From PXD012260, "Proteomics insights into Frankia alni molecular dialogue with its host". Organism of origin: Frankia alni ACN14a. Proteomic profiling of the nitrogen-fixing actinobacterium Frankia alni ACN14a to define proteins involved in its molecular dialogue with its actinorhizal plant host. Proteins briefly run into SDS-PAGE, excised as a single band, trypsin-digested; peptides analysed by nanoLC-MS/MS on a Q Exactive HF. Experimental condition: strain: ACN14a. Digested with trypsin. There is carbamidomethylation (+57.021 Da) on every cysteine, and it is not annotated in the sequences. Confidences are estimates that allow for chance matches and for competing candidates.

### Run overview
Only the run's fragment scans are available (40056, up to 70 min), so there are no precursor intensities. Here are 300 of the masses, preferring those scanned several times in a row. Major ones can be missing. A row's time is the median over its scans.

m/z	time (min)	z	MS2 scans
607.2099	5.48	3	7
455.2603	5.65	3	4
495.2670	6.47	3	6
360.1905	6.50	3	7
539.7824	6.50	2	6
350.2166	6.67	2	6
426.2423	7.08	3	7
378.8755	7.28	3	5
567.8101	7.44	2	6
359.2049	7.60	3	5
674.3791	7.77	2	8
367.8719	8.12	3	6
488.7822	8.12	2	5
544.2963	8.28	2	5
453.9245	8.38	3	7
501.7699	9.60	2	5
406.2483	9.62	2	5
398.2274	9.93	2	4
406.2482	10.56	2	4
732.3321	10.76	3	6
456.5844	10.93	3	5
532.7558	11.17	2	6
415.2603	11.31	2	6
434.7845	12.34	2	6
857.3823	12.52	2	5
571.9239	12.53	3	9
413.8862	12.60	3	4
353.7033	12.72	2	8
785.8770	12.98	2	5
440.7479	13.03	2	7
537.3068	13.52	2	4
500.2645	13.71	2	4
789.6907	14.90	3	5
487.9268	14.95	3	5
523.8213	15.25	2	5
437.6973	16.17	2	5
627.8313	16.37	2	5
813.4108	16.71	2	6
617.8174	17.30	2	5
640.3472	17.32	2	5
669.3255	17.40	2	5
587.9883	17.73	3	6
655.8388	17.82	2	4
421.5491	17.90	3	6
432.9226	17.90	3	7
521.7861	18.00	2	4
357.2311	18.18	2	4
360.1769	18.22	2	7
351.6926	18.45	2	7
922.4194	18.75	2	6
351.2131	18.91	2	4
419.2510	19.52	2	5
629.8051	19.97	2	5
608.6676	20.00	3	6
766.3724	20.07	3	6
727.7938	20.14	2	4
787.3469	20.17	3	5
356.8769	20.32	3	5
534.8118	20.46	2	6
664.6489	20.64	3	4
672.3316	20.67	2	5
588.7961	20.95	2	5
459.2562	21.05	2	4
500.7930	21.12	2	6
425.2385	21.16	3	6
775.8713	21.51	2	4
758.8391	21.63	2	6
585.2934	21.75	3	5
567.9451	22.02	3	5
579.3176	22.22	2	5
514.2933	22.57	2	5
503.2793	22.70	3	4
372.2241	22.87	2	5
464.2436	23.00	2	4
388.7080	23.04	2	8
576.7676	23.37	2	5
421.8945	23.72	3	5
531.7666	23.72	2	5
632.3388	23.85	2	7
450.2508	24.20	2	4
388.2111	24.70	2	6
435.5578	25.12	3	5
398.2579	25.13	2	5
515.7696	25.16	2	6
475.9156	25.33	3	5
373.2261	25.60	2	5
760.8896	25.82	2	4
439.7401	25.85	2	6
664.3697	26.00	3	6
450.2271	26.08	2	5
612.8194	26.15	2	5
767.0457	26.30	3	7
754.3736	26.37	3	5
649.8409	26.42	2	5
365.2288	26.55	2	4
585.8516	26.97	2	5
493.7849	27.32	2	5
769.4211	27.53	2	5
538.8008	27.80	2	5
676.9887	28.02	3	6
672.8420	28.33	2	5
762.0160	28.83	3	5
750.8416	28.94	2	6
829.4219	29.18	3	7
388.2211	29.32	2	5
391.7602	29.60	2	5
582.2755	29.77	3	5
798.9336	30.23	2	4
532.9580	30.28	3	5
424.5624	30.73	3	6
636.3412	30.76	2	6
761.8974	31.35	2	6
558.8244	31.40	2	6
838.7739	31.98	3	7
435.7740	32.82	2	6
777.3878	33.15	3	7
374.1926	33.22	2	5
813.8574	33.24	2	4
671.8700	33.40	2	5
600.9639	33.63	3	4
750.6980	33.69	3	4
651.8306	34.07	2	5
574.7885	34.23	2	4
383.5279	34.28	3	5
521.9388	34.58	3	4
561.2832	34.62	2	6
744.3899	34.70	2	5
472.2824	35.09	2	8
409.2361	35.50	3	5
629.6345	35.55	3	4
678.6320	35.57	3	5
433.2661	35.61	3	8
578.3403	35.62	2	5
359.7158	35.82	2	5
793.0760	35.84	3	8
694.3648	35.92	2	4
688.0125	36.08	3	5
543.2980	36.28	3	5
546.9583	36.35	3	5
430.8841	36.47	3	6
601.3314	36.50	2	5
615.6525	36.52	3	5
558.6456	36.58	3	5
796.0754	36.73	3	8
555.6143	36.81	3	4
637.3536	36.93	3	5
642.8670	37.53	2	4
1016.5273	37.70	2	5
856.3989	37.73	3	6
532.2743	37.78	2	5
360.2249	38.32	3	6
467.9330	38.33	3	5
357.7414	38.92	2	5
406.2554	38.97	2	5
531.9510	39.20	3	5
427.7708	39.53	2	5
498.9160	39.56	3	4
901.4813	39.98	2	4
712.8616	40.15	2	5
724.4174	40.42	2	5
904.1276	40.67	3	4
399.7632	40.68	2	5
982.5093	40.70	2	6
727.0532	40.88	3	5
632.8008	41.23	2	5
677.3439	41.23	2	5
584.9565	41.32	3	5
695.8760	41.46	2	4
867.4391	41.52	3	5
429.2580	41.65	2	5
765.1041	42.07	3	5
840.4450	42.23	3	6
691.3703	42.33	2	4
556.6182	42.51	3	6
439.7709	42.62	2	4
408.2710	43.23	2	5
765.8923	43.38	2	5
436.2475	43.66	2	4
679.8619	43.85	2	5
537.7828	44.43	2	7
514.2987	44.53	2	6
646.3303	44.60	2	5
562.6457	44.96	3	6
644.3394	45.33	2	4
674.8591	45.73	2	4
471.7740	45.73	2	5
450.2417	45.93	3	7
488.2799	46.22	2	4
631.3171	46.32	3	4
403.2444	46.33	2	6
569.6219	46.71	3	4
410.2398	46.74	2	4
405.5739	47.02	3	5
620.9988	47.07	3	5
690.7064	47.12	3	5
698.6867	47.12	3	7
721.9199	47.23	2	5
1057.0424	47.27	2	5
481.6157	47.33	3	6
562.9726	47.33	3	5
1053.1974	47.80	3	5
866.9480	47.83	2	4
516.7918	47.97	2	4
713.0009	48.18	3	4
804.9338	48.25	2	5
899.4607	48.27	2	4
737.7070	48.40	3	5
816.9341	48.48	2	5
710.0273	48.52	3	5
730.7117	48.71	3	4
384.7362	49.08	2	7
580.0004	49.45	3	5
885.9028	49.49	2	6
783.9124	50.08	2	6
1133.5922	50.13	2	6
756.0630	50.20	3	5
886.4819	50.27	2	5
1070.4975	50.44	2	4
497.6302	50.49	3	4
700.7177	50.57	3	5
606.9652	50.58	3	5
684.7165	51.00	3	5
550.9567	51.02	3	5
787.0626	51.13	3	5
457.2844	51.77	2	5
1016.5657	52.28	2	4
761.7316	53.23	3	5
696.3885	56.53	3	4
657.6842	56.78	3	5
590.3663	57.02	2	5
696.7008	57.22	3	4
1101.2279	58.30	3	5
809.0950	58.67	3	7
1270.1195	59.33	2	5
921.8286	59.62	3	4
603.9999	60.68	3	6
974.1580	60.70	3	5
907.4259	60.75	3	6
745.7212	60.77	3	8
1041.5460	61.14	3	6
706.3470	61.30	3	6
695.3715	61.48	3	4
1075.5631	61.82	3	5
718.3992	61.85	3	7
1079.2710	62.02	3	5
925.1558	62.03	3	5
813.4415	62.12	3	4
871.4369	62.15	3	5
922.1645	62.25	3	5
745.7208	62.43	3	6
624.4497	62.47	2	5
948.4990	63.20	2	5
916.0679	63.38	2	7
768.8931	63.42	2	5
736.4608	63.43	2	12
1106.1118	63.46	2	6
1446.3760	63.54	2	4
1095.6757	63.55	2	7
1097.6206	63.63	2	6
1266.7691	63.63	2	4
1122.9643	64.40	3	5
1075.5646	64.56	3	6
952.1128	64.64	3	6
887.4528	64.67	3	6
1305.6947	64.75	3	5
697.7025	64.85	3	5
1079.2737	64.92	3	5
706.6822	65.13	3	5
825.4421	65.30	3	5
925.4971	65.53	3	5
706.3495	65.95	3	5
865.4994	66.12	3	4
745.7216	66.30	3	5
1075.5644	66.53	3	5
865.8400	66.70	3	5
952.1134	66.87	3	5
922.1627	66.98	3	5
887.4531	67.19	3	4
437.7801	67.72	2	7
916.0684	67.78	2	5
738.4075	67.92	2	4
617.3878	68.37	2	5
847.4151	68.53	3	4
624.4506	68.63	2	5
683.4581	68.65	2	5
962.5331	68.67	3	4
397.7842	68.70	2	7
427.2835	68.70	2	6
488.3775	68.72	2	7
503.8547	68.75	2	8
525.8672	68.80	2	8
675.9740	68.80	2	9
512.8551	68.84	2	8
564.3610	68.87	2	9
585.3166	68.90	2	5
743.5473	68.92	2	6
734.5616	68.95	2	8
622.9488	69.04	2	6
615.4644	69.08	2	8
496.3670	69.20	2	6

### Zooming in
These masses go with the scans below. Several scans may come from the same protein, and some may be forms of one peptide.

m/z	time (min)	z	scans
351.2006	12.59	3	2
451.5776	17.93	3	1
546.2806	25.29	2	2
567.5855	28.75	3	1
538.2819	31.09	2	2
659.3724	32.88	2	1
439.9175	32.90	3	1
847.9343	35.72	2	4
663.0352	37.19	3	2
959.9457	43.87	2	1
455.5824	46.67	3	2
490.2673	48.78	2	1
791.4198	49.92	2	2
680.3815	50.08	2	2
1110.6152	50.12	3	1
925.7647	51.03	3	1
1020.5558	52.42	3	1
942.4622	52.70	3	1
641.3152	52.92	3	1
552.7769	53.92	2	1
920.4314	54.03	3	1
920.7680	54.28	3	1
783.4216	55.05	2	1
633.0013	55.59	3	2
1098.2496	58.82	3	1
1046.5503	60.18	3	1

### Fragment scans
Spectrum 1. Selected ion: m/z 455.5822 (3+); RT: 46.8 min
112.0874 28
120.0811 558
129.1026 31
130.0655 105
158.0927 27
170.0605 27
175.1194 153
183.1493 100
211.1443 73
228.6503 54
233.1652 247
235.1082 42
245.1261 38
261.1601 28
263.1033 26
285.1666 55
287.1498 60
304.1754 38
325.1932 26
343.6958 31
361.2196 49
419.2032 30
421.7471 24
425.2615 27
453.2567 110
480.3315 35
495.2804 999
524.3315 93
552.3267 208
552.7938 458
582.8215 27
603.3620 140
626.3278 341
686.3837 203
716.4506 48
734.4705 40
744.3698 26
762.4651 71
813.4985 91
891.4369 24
Matched peaks: y_1 175.12; y_3 361.22; y_6 686.38; y_6^2 343.70; y_7^2 421.75; y_8^2 495.28; y_9^2 552.79; y_10^2 626.33; b_2 261.16; y_1-NH3 158.09; y_2-NH3 245.13; a_2 233.17; internal FD-CO 235.11; internal FD 263.10; internal FR 304.18; internal DFR 419.20; immonium R-NH3 112.09; immonium F 120.08
Interpretation: LFDFRPVEVSR
P(correct): 0.99
From: Phenylacetic acid degradation-related protein (FRAAL1434, Q0RQT1)

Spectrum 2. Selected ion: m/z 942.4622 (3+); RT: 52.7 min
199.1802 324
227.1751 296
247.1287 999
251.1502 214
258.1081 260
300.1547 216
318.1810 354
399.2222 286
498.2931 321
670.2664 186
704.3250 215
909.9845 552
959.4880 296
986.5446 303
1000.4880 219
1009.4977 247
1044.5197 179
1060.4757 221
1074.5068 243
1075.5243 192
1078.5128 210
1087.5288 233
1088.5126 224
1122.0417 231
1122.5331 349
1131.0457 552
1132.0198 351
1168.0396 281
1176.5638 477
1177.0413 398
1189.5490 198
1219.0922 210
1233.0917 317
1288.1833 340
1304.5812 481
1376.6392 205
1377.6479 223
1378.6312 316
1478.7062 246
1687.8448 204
Matched peaks: y_2 247.13; b_3 318.18; b_7 704.33; b_9 959.49; b_10 1074.51; b_11 1189.55; b_12 1304.58; b_16 1687.84; b_20^2 1009.50; b_23^2 1176.56; b_24^2 1233.09; b_20-H2O^2 1000.49; b_22-H2O^2 1087.53; b_23-NH3^2 1168.04
Interpretation: VAFAEADVRDDDGKVVATASSSCLILD isolated at M+1
P(correct): 0.90
From: Phenylacetic acid degradation-related protein (FRAAL1434, Q0RQT1)

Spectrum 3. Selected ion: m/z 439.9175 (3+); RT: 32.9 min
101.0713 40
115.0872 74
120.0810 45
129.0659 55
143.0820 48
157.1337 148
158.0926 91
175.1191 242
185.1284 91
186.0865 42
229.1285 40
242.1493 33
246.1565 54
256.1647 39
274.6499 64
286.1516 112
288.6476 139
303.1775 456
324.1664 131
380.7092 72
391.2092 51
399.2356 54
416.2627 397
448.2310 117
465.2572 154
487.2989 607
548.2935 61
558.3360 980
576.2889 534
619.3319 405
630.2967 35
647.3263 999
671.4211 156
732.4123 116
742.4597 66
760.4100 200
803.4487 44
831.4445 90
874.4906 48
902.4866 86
Matched peaks: y_1 175.12; y_2 246.16; y_3 303.18; y_4 416.26; y_5 487.30; y_6 558.34; y_7 671.42; y_8 742.46; b_3 391.21; b_4 448.23; b_5 576.29; b_5^2 288.65; b_6 647.33; b_6^2 324.17; b_7 760.41; b_7^2 380.71; b_8 831.44; b_9 902.49; y_1-NH3 158.09; y_2-NH3 229.13; y_3-NH3 286.15; y_4-NH3 399.24; b_6-NH3 630.30; a_5 548.29; a_6 619.33; a_7 732.41; a_8 803.45; a_9 874.49; internal AA-CO 115.09; internal GA 129.07; internal AA 143.08; internal AL-CO 157.13; internal AL 185.13; internal GQ 186.09; internal ALG 242.15; internal ALA 256.16; immonium Q 101.07
Interpretation: RAYGQALAALGAR
P(correct): 0.99
From: Transketolase (TK) (tktB, Q0RP63)

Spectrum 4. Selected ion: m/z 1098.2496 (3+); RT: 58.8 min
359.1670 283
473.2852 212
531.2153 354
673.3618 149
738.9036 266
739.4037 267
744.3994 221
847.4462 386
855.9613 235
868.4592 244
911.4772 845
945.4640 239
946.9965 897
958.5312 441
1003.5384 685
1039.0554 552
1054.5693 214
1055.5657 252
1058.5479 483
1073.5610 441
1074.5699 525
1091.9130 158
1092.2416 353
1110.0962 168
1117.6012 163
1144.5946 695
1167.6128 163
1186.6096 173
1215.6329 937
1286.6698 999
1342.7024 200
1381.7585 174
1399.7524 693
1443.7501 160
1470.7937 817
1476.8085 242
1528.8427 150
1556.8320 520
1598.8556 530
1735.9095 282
Matched peaks: y_5 473.29; y_7 673.36; y_8 744.40; y_10 958.53; y_11 1073.56; y_12 1144.59; y_13 1215.63; y_14 1286.67; y_15 1399.75; y_16 1470.79; y_17 1598.86; y_18 1735.91; y_18^2 868.46; y_24^2 1117.60; b_3 359.17; b_5 531.22; b_9 945.46; b_10 1058.55; b_12 1186.61; b_14 1342.70; b_15 1443.75; b_16 1556.83; b_17^2 847.45; b_18^2 911.48; b_19^2 947.00; b_20^2 1003.54; b_21^2 1039.06; b_22^2 1074.57; b_23^2 1110.10; b_24^2 1167.61; y_15-H2O 1381.76; a_16 1528.84; precursor-H2O^3 1091.91; precursor-NH3^3 1092.24
Interpretation: RSDGDTVTLIGAGVTLHQALAAADTLAAEGVAAR isolated at M+1
P(correct): 0.99
From: Transketolase (TK) (tktB, Q0RP63)

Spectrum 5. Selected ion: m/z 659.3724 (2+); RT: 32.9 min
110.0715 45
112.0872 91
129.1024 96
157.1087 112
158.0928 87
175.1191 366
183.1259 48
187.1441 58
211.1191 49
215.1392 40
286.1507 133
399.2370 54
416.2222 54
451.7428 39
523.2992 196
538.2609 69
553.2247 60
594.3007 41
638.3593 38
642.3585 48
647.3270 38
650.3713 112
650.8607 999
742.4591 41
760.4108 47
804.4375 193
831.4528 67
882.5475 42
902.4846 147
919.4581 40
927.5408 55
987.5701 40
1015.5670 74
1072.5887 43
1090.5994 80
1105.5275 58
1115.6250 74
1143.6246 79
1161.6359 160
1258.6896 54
The same neutral mass as scan 3, in a different charge state and at about the same time. Recurring here: scan 3's b_6, b_7, b_8, b_9, y_1 and y_8.
Matched peaks: y_1 175.12; y_8 742.46; y_10 927.54; y_11 1090.60; y_12 1161.64; b_6 647.33; b_7 760.41; b_8 831.45; b_8^2 416.22; b_9 902.48; b_9^2 451.74; b_10 1015.57; b_11 1072.59; b_12 1143.62; y_1-H2O 157.11; y_1-NH3 158.09; y_3-NH3 286.15; y_4-NH3 399.24; b_2-NH3 211.12; a_10 987.57; a_12 1115.63; precursor-H2O^2 650.37; precursor-NH3^2 650.86; immonium R-NH3 112.09
Interpretation: RAYGQALAALGAR
P(correct): 0.99
From: Transketolase (TK) (tktB, Q0RP63)
Probable second peptide in the scan: ITADDPIYAQGR/2 at m/z 660.33, with b_2 215.14; y_5 594.30; y_7 804.44; y_8 919.46; y_10 1105.53

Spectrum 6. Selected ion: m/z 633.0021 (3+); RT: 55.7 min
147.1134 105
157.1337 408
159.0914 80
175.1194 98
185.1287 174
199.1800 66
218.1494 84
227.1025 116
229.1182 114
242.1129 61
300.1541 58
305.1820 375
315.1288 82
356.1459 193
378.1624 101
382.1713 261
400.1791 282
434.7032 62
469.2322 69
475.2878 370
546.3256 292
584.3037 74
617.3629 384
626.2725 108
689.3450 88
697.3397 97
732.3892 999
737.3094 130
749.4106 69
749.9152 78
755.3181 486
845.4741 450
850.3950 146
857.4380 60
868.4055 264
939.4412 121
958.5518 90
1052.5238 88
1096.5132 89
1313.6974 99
Matched peaks: y_1 147.11; y_2 218.15; y_3 305.18; y_5 475.29; y_6 546.33; y_7 617.36; y_8 732.39; y_9 845.47; y_10 958.55; y_13 1313.70; b_2 185.13; b_7 584.30; b_10 939.44; b_11 1052.52; a_2 157.13; internal PE 227.10; internal LD 229.12; internal PGS 242.11; internal LDA 300.15; internal DAAG 315.13; internal PEE 356.15; internal PEEL 469.23; internal PEELLD 697.34
Interpretation: ALPGSGTPEELLDAAGISAK
P(correct): 0.99
From: Transketolase (TK) (tktB, Q0RP63)

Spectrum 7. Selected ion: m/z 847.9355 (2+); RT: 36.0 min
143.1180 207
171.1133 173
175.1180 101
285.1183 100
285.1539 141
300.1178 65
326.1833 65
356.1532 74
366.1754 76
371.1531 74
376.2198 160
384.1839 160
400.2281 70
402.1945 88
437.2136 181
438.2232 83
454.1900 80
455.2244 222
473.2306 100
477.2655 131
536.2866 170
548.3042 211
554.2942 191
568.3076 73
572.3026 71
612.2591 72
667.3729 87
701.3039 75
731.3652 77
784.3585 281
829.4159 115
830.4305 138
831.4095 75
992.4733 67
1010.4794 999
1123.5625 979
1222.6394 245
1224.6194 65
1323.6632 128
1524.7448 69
Matched peaks: y_4 376.22; y_5 477.27; y_6 548.30; y_10 1010.48; y_11 1123.56; y_12 1222.64; y_13 1323.66; y_16 1524.74; b_2 171.11; b_4 285.15; b_6 473.23; b_7 572.30; y_9-H2O 829.42; y_10-H2O 992.47; b_6-H2O 455.22; b_7-H2O 554.29; b_8-H2O 667.37; b_9-H2O 830.43; a_2 143.12; internal PSD 300.12; internal PSDA 371.15
Interpretation: AVGGSTVLYPSDATSAAK
P(correct): 0.99
From: Transketolase (TK) (tktB, Q0RP63)

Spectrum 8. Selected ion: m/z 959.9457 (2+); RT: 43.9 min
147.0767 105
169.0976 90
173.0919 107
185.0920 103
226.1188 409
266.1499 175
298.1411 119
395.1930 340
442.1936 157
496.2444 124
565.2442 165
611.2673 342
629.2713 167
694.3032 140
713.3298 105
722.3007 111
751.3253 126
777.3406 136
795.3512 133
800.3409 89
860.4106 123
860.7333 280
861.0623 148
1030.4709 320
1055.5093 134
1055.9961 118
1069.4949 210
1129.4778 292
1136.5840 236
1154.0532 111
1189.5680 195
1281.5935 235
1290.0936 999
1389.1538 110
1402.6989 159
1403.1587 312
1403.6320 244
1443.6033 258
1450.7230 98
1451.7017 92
Matched peaks: -
Interpretation: unknown

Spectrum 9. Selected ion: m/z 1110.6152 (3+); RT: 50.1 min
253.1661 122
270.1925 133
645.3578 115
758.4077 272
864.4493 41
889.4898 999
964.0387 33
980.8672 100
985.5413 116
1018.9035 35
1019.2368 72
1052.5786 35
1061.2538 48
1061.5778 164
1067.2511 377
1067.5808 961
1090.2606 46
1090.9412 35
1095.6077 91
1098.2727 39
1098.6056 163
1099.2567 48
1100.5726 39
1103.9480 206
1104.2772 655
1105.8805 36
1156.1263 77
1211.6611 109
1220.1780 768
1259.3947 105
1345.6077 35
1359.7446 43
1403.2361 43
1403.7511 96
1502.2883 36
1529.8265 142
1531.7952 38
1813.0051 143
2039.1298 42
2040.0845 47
Matched peaks: y_8 864.45; y_13 1359.74; y_19 2039.13; y_22^2 1220.18; y_26^2 1403.24; y_29^2 1529.83; b_2 270.19; b_9 889.49; b_12^2 645.36; b_14^2 758.41; b_17 1813.01; y_22-NH3^2 1211.66; b_2-NH3 253.17; precursor-H2O^3 1103.95; precursor-NH3^3 1104.28
Interpretation: IRGPVPGPDFPRPEPISRPAITLPSYELGAK isolated at M+2
P(correct): 0.90
From: Transketolase (TK) (tktB, Q0RP63)

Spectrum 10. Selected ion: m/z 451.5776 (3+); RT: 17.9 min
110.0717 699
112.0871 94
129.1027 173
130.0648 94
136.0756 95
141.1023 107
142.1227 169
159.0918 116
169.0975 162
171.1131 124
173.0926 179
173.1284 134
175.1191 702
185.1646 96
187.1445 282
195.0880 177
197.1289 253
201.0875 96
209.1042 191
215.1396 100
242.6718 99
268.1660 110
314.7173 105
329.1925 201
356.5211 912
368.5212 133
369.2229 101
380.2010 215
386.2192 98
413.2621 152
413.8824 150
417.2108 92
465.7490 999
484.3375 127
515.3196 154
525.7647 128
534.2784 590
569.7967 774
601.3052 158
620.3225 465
Matched peaks: y_1 175.12; y_3 329.19; y_8^2 465.75; y_9^2 534.28; y_9^3 356.52; y_10^2 569.80; y_10^3 380.20; y_11^2 620.32; y_11^3 413.88; b_2 215.14; y_9-NH3^2 525.76; b_2-H2O 197.13; b_3-H2O 268.17; a_2 187.14; internal TA 173.09; internal HG 195.09; internal AH 209.10; immonium H 110.07; immonium R-NH3 112.09; immonium W 159.09
Interpretation: LTAHGWTTRPGR
P(correct): 0.99
From: Phenylacetic acid degradation-related protein (FRAAL1434, Q0RQT1)

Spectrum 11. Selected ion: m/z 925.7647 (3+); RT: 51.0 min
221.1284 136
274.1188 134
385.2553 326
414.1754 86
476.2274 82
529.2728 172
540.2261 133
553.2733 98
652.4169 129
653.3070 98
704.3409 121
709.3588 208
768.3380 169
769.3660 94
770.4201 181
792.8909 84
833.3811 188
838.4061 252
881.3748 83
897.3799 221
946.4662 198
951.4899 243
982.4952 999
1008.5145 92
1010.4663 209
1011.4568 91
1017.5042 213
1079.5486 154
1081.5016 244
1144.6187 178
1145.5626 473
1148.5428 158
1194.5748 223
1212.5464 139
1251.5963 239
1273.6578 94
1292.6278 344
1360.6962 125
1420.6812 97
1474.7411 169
Matched peaks: y_4 540.23; y_5 653.31; y_6 768.34; y_7 897.38; y_8 1010.47; y_9 1081.50; y_10 1212.55; b_6 553.27; b_8 709.36; b_9 838.41; b_10 951.49; b_11 1008.51; b_12 1079.55; b_13 1194.57; b_14 1251.60; y_4-CH4SO 476.23; y_6-CH4SO 704.34; y_7-CH4SO 833.38; y_8-CH4SO 946.47; y_9-CH4SO 1017.50; y_10-CH4SO 1148.54
Interpretation: LSGSHAGVEIGADGPSQMALEDLAM(ox)M(ox)R
P(correct): 0.99
From: Transketolase (TK) (tktB, Q0RP63)

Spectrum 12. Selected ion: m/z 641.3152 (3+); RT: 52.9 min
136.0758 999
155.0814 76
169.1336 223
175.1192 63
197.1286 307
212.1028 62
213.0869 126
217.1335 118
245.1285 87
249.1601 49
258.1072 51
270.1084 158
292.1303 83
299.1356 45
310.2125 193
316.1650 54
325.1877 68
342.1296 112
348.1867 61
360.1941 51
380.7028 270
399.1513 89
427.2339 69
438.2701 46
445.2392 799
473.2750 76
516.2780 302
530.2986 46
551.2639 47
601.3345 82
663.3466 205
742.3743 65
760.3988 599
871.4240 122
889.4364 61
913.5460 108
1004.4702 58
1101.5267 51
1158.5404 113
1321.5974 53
Matched peaks: y_4 348.19; y_5 445.24; y_6 516.28; y_7 663.35; y_8 760.40; y_8^2 380.70; y_9 889.44; y_10 1004.47; y_11 1101.53; y_11^2 551.26; y_12 1158.54; y_13 1321.60; b_3 292.13; b_6 601.33; y_5-H2O 427.23; y_9-H2O 871.42; internal GP 155.08; internal PV-CO 169.13; internal PV 197.13; internal PGG 212.10; internal PD 213.09; internal PF-CO 217.13; internal PF 245.13; internal GPD 270.11; internal PGGS 299.14; internal PVL 310.21; internal PFA 316.17; internal PDE 342.13; internal YPV 360.19; internal GPDE 399.15; internal YPVL 473.28; internal PVLYG 530.30; immonium Y 136.08
Interpretation: GAYPVLYGPDEPFAPGGSK
P(correct): 0.99
From: Transketolase (TK) (tktB, Q0RP63)

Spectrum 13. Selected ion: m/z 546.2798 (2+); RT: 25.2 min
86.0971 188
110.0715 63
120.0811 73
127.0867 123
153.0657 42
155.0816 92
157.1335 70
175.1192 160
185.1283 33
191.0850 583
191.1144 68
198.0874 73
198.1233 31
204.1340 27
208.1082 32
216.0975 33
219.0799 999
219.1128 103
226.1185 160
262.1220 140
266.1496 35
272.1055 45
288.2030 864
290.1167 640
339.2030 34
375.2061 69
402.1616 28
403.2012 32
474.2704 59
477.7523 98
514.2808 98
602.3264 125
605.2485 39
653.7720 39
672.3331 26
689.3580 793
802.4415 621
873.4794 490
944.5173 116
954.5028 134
Matched peaks: y_1 175.12; y_2 288.20; y_4 474.27; y_5 602.33; y_6 689.36; y_7 802.44; y_8 873.48; y_9 944.52; b_2 219.08; b_3 290.12; b_4 403.20; y_6-NH3 672.33; b_2-CH4SO 155.08; b_3-CH4SO 226.12; b_3-H2O 272.11; b_4-CH4SO 339.20; a_2 191.09; a_3 262.12; a_4 375.21; precursor-CH4SO^2 514.28; internal AI-CO 157.13; internal AI 185.13; internal SQ-H2O 198.09; internal SQ 216.10; internal SQAD 402.16; immonium L/I 86.10
Interpretation: M(ox)AAISQADIR
P(correct): 0.99
From: Transketolase (TK) (tktB, Q0RP63)

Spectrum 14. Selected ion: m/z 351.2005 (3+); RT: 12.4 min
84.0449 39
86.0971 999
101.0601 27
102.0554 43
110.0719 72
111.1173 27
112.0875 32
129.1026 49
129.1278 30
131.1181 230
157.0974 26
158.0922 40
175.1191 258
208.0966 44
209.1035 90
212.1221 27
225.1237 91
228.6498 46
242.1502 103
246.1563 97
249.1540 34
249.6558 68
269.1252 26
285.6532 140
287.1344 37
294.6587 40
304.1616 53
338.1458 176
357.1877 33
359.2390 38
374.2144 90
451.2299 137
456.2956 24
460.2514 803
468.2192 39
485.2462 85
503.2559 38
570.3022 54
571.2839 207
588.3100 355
Matched peaks: -
Interpretation: no confident match

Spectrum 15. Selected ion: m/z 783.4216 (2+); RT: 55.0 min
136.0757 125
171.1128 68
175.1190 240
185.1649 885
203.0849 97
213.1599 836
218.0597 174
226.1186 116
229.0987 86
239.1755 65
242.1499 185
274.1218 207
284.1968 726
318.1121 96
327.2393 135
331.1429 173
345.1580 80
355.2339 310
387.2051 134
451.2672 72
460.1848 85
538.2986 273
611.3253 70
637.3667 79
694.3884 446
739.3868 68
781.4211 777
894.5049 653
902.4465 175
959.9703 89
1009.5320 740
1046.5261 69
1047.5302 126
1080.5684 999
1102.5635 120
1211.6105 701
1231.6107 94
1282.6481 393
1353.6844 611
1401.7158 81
Matched peaks: y_1 175.12; y_3 451.27; y_4 538.30; y_5 637.37; y_6 694.39; y_7 781.42; y_8 894.50; y_9 1009.53; y_10 1080.57; y_11 1211.61; y_12 1282.65; y_13 1353.68; b_2 213.16; b_3 284.20; b_4 355.23; a_2 185.16; a_4 327.24; internal VA 171.11; internal AM 203.08; internal VAA 242.15; internal AAM 274.12; internal MAD 318.11; internal AAMA 345.16; immonium Y 136.08
Interpretation: LVAAMADLSGVSYLR
P(correct): 0.99
From: Transketolase (TK) (tktB, Q0RP63)
Probable second peptide in the scan: CGLTPQYEGLESIYQELHGR/3 at m/z 784.04, with b_2 218.06; b_3 331.14; y_5 611.33; y_6 739.39; y_7 902.45; y_9 1102.56; y_10 1231.61; y_12 1401.72

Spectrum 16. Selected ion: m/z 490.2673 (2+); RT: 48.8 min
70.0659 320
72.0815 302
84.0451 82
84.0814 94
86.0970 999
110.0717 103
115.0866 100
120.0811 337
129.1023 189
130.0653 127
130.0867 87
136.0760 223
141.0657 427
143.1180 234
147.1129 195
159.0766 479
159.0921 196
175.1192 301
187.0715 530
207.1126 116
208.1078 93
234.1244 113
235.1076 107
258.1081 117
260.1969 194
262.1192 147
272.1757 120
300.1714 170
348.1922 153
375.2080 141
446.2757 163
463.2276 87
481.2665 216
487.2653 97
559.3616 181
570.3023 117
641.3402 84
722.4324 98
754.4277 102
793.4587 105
Matched peaks: y_1 147.11; y_2 260.20; y_3 446.28; y_4 559.36; y_6 793.46; b_2 187.07; b_3 258.11; y_1-H2O 129.10; y_1-NH3 130.09; a_2 159.08; internal AY-CO 207.11; internal AY 235.11; internal LW-CO 272.18; internal LW 300.17; internal AYL 348.19; immonium K-NH3 84.08; immonium L/I 86.10; immonium Y 136.08; immonium W 159.09
Interpretation: ADAYLWIK
P(correct): 0.99
From: Glucanase (celA1, Q0RFZ3)

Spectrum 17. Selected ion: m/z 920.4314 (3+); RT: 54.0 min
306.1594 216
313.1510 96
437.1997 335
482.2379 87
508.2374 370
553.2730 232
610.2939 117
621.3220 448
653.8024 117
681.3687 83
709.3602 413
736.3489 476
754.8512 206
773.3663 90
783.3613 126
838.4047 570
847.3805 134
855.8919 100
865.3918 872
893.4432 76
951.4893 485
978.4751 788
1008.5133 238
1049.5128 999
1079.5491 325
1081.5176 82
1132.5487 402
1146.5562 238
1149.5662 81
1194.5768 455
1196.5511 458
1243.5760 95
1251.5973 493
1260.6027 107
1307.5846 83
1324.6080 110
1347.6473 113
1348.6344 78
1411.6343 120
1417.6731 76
Against scan 11, this peptide measures about 16.00 Da lighter. Recurring here: that scan's b_6, b_8, b_9, b_10, b_11, b_12, b_13 and b_14. Moved by the same mass: scan 11's y_10 to 1196.55.
Matched peaks: y_2 306.16; y_3 437.20; y_4 508.24; y_5 621.32; y_6 736.35; y_7 865.39; y_8 978.48; y_9 1049.51; y_10 1196.55; y_11 1324.61; y_12 1411.63; y_13^2 754.85; y_14^2 783.36; b_5 482.24; b_6 553.27; b_7 610.29; b_8 709.36; b_9 838.40; b_10 951.49; b_11 1008.51; b_12 1079.55; b_13 1194.58; b_14 1251.60; b_18^2 855.89; y_7-H2O 847.38; y_10-CH4SO 1132.55; y_11-CH4SO 1260.60; y_11-NH3 1307.58; y_11-H2O^2 653.80; y_12-CH4SO 1347.65; b_16-H2O 1417.67; b_17-H2O^2 773.37; a_8 681.37; internal PSQ 313.15
Interpretation: LSGSHAGVEIGADGPSQM(ox)ALEDLAMMR
P(correct): 0.99
From: Transketolase (TK) (tktB, Q0RP63)

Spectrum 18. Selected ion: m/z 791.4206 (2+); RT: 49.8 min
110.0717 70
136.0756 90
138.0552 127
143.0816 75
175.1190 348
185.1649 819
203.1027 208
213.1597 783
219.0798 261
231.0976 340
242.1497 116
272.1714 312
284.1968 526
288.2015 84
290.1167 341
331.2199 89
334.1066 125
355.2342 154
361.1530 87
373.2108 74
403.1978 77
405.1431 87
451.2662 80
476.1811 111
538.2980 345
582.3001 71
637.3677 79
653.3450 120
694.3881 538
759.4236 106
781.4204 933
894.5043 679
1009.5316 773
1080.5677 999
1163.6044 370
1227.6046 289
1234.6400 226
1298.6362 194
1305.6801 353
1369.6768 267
Relative to scan 15, this peptide measures about 16.00 Da heavier. Recurring here: scan 15's y_3, y_4, y_5, y_6, y_7, y_8, y_9 and y_10. Moved by the same mass: scan 15's y_11 to 1227.60, y_12 to 1298.64, y_13 to 1369.68.
Matched peaks: y_1 175.12; y_2 288.20; y_3 451.27; y_4 538.30; y_5 637.37; y_6 694.39; y_7 781.42; y_8 894.50; y_9 1009.53; y_10 1080.57; y_11 1227.60; y_12 1298.64; y_13 1369.68; b_2 213.16; b_3 284.20; b_4 355.23; y_11-CH4SO 1163.60; y_12-CH4SO 1234.64; y_13-CH4SO 1305.68; a_2 185.16; precursor-CH4SO^2 759.42; internal AA 143.08; internal AM(ox) 219.08; internal VAA 242.15; internal AAM(ox) 290.12; internal M(ox)AD 334.11; internal AAM(ox)A 361.15; internal AM(ox)AD 405.14; immonium Y 136.08
Interpretation: LVAAM(ox)ADLSGVSYLR
P(correct): 0.99
From: Transketolase (TK) (tktB, Q0RP63)

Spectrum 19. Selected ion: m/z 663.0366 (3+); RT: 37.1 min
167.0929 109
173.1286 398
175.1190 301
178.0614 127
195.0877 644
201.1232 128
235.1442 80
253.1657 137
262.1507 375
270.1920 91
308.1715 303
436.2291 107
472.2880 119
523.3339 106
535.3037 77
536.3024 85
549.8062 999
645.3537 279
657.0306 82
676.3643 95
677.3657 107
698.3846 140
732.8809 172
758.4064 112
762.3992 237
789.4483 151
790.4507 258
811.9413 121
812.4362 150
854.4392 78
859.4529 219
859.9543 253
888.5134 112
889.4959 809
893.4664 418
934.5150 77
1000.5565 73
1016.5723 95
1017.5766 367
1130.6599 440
Matched peaks: y_1 175.12; y_2 262.15; y_4 472.29; y_6 698.38; y_9^2 549.81; y_13^2 732.88; y_16^2 859.45; b_2 270.19; b_5 523.33; b_9 889.50; b_12^2 645.35; b_14^2 758.41; y_8-NH3 934.52; b_2-NH3 253.17; precursor-H2O^3 657.03; internal IS-CO 173.13; internal IS 201.12; y_16^2 iso1 859.95
Interpretation: IRGPVPGPDFPRPEPISR
P(correct): 0.90
From: Transketolase (TK) (tktB, Q0RP63)

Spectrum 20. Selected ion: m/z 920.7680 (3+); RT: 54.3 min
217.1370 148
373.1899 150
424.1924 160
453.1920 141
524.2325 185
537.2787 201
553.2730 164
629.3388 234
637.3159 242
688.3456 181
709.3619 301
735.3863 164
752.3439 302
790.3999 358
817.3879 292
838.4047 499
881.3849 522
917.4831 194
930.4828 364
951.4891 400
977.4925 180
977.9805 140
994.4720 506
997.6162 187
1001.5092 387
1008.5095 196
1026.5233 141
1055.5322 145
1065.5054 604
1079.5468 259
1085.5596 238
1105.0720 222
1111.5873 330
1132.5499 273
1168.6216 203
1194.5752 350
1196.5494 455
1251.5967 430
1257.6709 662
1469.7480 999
Matched peaks: y_3 453.19; y_4 524.23; y_5 637.32; y_6 752.34; y_7 881.38; y_8 994.47; y_9 1065.51; y_10 1196.55; b_6 553.27; b_8 709.36; b_9 838.40; b_10 951.49; b_11 1008.51; b_12 1079.55; b_13 1194.58; b_14 1251.60; y_6-CH4SO 688.35; y_7-CH4SO 817.39; y_9-CH4SO 1001.51; y_10-CH4SO 1132.55
Interpretation: LSGSHAGVEIGADGPSQMALEDLAMM(ox)R isolated at M+1
P(correct): 0.55
Other contenders: LSGSHAGVEIGADGPSQMALEDLAM(ox)MR isolated at M+1 (0.45)
From: Transketolase (TK) (tktB, Q0RP63)

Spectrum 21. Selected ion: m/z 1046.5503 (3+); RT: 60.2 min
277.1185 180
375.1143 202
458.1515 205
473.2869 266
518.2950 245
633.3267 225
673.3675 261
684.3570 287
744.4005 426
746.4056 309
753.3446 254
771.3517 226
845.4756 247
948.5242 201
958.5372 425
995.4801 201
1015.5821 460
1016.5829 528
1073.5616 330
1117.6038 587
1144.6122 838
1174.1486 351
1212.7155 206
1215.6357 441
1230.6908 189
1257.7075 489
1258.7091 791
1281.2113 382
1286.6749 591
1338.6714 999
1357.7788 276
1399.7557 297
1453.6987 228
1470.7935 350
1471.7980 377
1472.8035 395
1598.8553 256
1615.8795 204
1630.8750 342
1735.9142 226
Matched peaks: y_5 473.29; y_7 673.37; y_8 744.40; y_10 958.54; y_11 1073.56; y_12 1144.61; y_13 1215.64; y_14 1286.67; y_15 1399.76; y_16 1470.79; y_17 1598.86; y_18 1735.91; y_24^2 1117.60; y_25^2 1174.15; y_26^2 1230.69; y_27^2 1281.21; b_4 375.11; b_5-H2O 458.15; b_8-H2O 771.35; y_16 iso1 1471.80; y_16 iso2 1472.80
Interpretation: SDGDTVTLIGAGVTLHQALAAADTLAAEGVAAR isolated at M+2
P(correct): 0.99
From: Transketolase (TK) (tktB, Q0RP63)

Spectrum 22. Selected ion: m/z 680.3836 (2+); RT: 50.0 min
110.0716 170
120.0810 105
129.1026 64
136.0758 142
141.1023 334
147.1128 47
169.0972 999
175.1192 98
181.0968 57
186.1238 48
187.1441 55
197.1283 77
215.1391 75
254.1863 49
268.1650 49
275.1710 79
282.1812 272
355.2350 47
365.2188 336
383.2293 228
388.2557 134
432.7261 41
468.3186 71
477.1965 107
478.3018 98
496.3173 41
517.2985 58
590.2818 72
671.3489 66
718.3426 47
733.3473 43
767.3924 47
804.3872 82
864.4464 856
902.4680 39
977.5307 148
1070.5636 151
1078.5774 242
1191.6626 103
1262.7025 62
Matched peaks: y_1 147.11; y_3 275.17; y_4 388.26; y_5 517.30; y_7 767.39; y_8 864.45; y_8^2 432.73; y_9 977.53; y_10 1078.58; y_11 1191.66; y_12 1262.70; b_2 169.10; b_3 282.18; b_4 383.23; b_5 496.32; y_1-H2O 129.10; b_4-H2O 365.22; b_5-H2O 478.30; a_2 141.10; a_3 254.19; a_4 355.24; a_5 468.32; internal IT-CO 187.14; internal IT-H2O 197.13; internal IT 215.14; internal PSYE 477.20; internal PSYEL 590.28; immonium Y 136.08
Interpretation: PAITLPSYELGAK
P(correct): 0.99
From: Transketolase (TK) (tktB, Q0RP63)

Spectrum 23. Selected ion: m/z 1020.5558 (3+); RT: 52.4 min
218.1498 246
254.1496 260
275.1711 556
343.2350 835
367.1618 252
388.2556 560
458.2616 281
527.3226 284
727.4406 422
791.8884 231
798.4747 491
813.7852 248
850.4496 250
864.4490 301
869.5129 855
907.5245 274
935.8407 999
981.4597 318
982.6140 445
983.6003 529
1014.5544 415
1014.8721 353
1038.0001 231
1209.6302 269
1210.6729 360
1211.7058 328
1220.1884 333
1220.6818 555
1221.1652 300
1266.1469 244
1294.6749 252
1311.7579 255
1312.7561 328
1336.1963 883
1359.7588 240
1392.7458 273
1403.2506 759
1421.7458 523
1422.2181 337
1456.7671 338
Matched peaks: y_2 218.15; y_3 275.17; y_4 388.26; y_8 864.45; y_13 1359.76; y_26^2 1403.25; y_26^3 935.84; b_3 254.15; b_14 1456.77; b_16^2 850.45; b_25^2 1336.20; b_26^2 1392.75; internal PGPD 367.16
Interpretation: GPVPGPDFPRPEPISRPAITLPSYELGAK isolated at M+1
P(correct): 0.90
From: Transketolase (TK) (tktB, Q0RP63)

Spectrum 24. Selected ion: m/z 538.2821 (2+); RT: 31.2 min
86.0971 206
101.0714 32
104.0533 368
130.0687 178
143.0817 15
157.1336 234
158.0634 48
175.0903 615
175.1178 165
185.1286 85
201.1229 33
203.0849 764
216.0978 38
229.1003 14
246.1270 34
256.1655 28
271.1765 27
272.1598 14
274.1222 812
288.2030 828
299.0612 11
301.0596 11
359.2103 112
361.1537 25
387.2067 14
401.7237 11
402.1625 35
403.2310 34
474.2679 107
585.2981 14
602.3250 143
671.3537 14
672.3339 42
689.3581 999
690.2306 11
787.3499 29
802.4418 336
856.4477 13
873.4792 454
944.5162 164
Compared with scan 13, this peptide measures about 16.00 Da lighter. Shared peaks include that scan's y_1, y_2, y_4, y_5, y_6, y_7, y_8 and y_9. Moved by the same mass: scan 13's b_2 to 203.08, b_3 to 274.12, b_4 to 387.21.
Matched peaks: y_1 175.12; y_2 288.20; y_3 403.23; y_4 474.27; y_5 602.33; y_6 689.36; y_7 802.44; y_7^2 401.72; y_8 873.48; y_9 944.52; b_2 203.08; b_3 274.12; b_4 387.21; y_2-NH3 271.18; y_5-NH3 585.30; y_6-H2O 671.35; y_6-NH3 672.33; y_8-NH3 856.45; a_2 175.09; a_3 246.13; a_4 359.21; internal AA 143.08; internal AI-CO 157.13; internal AI 185.13; internal IS 201.12; internal SQ 216.10; internal AAI 256.17; internal AIS 272.16; internal SQAD 402.16; immonium L/I 86.10; immonium Q 101.07; immonium M 104.05
Interpretation: MAAISQADIR
P(correct): 0.99
From: Transketolase (TK) (tktB, Q0RP63)

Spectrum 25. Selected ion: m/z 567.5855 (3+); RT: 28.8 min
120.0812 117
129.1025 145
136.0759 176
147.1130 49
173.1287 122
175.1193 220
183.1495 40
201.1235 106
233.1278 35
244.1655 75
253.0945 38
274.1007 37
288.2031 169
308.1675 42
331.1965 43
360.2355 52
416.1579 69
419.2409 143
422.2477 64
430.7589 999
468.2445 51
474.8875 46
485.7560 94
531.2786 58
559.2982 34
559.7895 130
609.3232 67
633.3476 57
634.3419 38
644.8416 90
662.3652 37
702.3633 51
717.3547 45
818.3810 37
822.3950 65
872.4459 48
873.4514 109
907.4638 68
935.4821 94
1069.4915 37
Matched peaks: -
Interpretation: unassigned

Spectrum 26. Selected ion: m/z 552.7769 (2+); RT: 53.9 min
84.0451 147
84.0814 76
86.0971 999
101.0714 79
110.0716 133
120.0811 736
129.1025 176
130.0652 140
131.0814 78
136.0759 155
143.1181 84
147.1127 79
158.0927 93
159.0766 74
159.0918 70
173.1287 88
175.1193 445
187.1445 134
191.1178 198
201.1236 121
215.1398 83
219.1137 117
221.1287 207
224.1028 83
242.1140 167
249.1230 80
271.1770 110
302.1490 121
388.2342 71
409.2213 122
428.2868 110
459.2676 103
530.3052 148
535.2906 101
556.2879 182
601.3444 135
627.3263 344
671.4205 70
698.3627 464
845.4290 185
Matched peaks: y_1 175.12; y_3 409.22; y_4 556.29; y_5 627.33; y_6 698.36; y_7 845.43; b_2 159.08; y_1-NH3 158.09; b_3-H2O 242.11; a_2 131.08; internal FA-CO 191.12; internal FA 219.11; internal TF-CO 221.13; internal TF 249.12; immonium F 120.08
Interpretation: ASTFAAFFSR
P(correct): 0.99
From: Transketolase (TK) (tktB, Q0RP63)

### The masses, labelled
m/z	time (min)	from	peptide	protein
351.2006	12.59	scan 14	no label	-
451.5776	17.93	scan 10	LTAHGWTTRPGR	Phenylacetic acid degradation-related protein (Q0RQT1)
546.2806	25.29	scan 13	M(ox)AAISQADIR	tktB
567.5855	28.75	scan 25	no label	-
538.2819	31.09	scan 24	MAAISQADIR	tktB
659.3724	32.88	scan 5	RAYGQALAALGAR	tktB
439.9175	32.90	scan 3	RAYGQALAALGAR	tktB
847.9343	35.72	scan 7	AVGGSTVLYPSDATSAAK	tktB
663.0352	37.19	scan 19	IRGPVPGPDFPRPEPISR	tktB
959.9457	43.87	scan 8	no label	-
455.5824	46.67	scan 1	LFDFRPVEVSR	Phenylacetic acid degradation-related protein (Q0RQT1)
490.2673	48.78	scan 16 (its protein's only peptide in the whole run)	ADAYLWIK	celA1 (rests on one peptide)
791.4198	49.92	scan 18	LVAAM(ox)ADLSGVSYLR	tktB
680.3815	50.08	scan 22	PAITLPSYELGAK	tktB
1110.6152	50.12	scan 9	IRGPVPGPDFPRPEPISRPAITLPSYELGAK isolated at M+2	tktB
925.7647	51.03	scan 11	LSGSHAGVEIGADGPSQMALEDLAM(ox)M(ox)R	tktB
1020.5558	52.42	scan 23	GPVPGPDFPRPEPISRPAITLPSYELGAK isolated at M+1	tktB
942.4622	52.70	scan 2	VAFAEADVRDDDGKVVATASSSCLILD isolated at M+1	Phenylacetic acid degradation-related protein (Q0RQT1)
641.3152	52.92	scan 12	GAYPVLYGPDEPFAPGGSK	tktB
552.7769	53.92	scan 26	ASTFAAFFSR	tktB
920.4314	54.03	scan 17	LSGSHAGVEIGADGPSQM(ox)ALEDLAMMR	tktB
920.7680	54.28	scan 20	LSGSHAGVEIGADGPSQMALEDLAMM(ox)R isolated at M+1 (site uncertain)	tktB
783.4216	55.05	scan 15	LVAAMADLSGVSYLR	tktB
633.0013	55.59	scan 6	ALPGSGTPEELLDAAGISAK	tktB
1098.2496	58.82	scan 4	RSDGDTVTLIGAGVTLHQALAAADTLAAEGVAAR isolated at M+1	tktB
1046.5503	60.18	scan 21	SDGDTVTLIGAGVTLHQALAAADTLAAEGVAAR isolated at M+2	tktB

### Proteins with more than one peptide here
- Scans 1, 2 and 10: 3 peptides of Phenylacetic acid degradation-related protein (FRAAL1434, Q0RQT1). These scans cover residues 60-70, 140-151 and 153-179 of its 179 residues.
- Scans 3, 4, 5, 6, 7, 9, 11, 12, 13, 15, 17, 18, 19, 20, 21, 22, 23, 24 and 26: 14 peptides of Transketolase (TK) (tktB, Q0RP63). These scans cover residues 244-274, 279-291, 344-353, 360-429, 433-451, 455-488 and 550-569 of its 580 residues.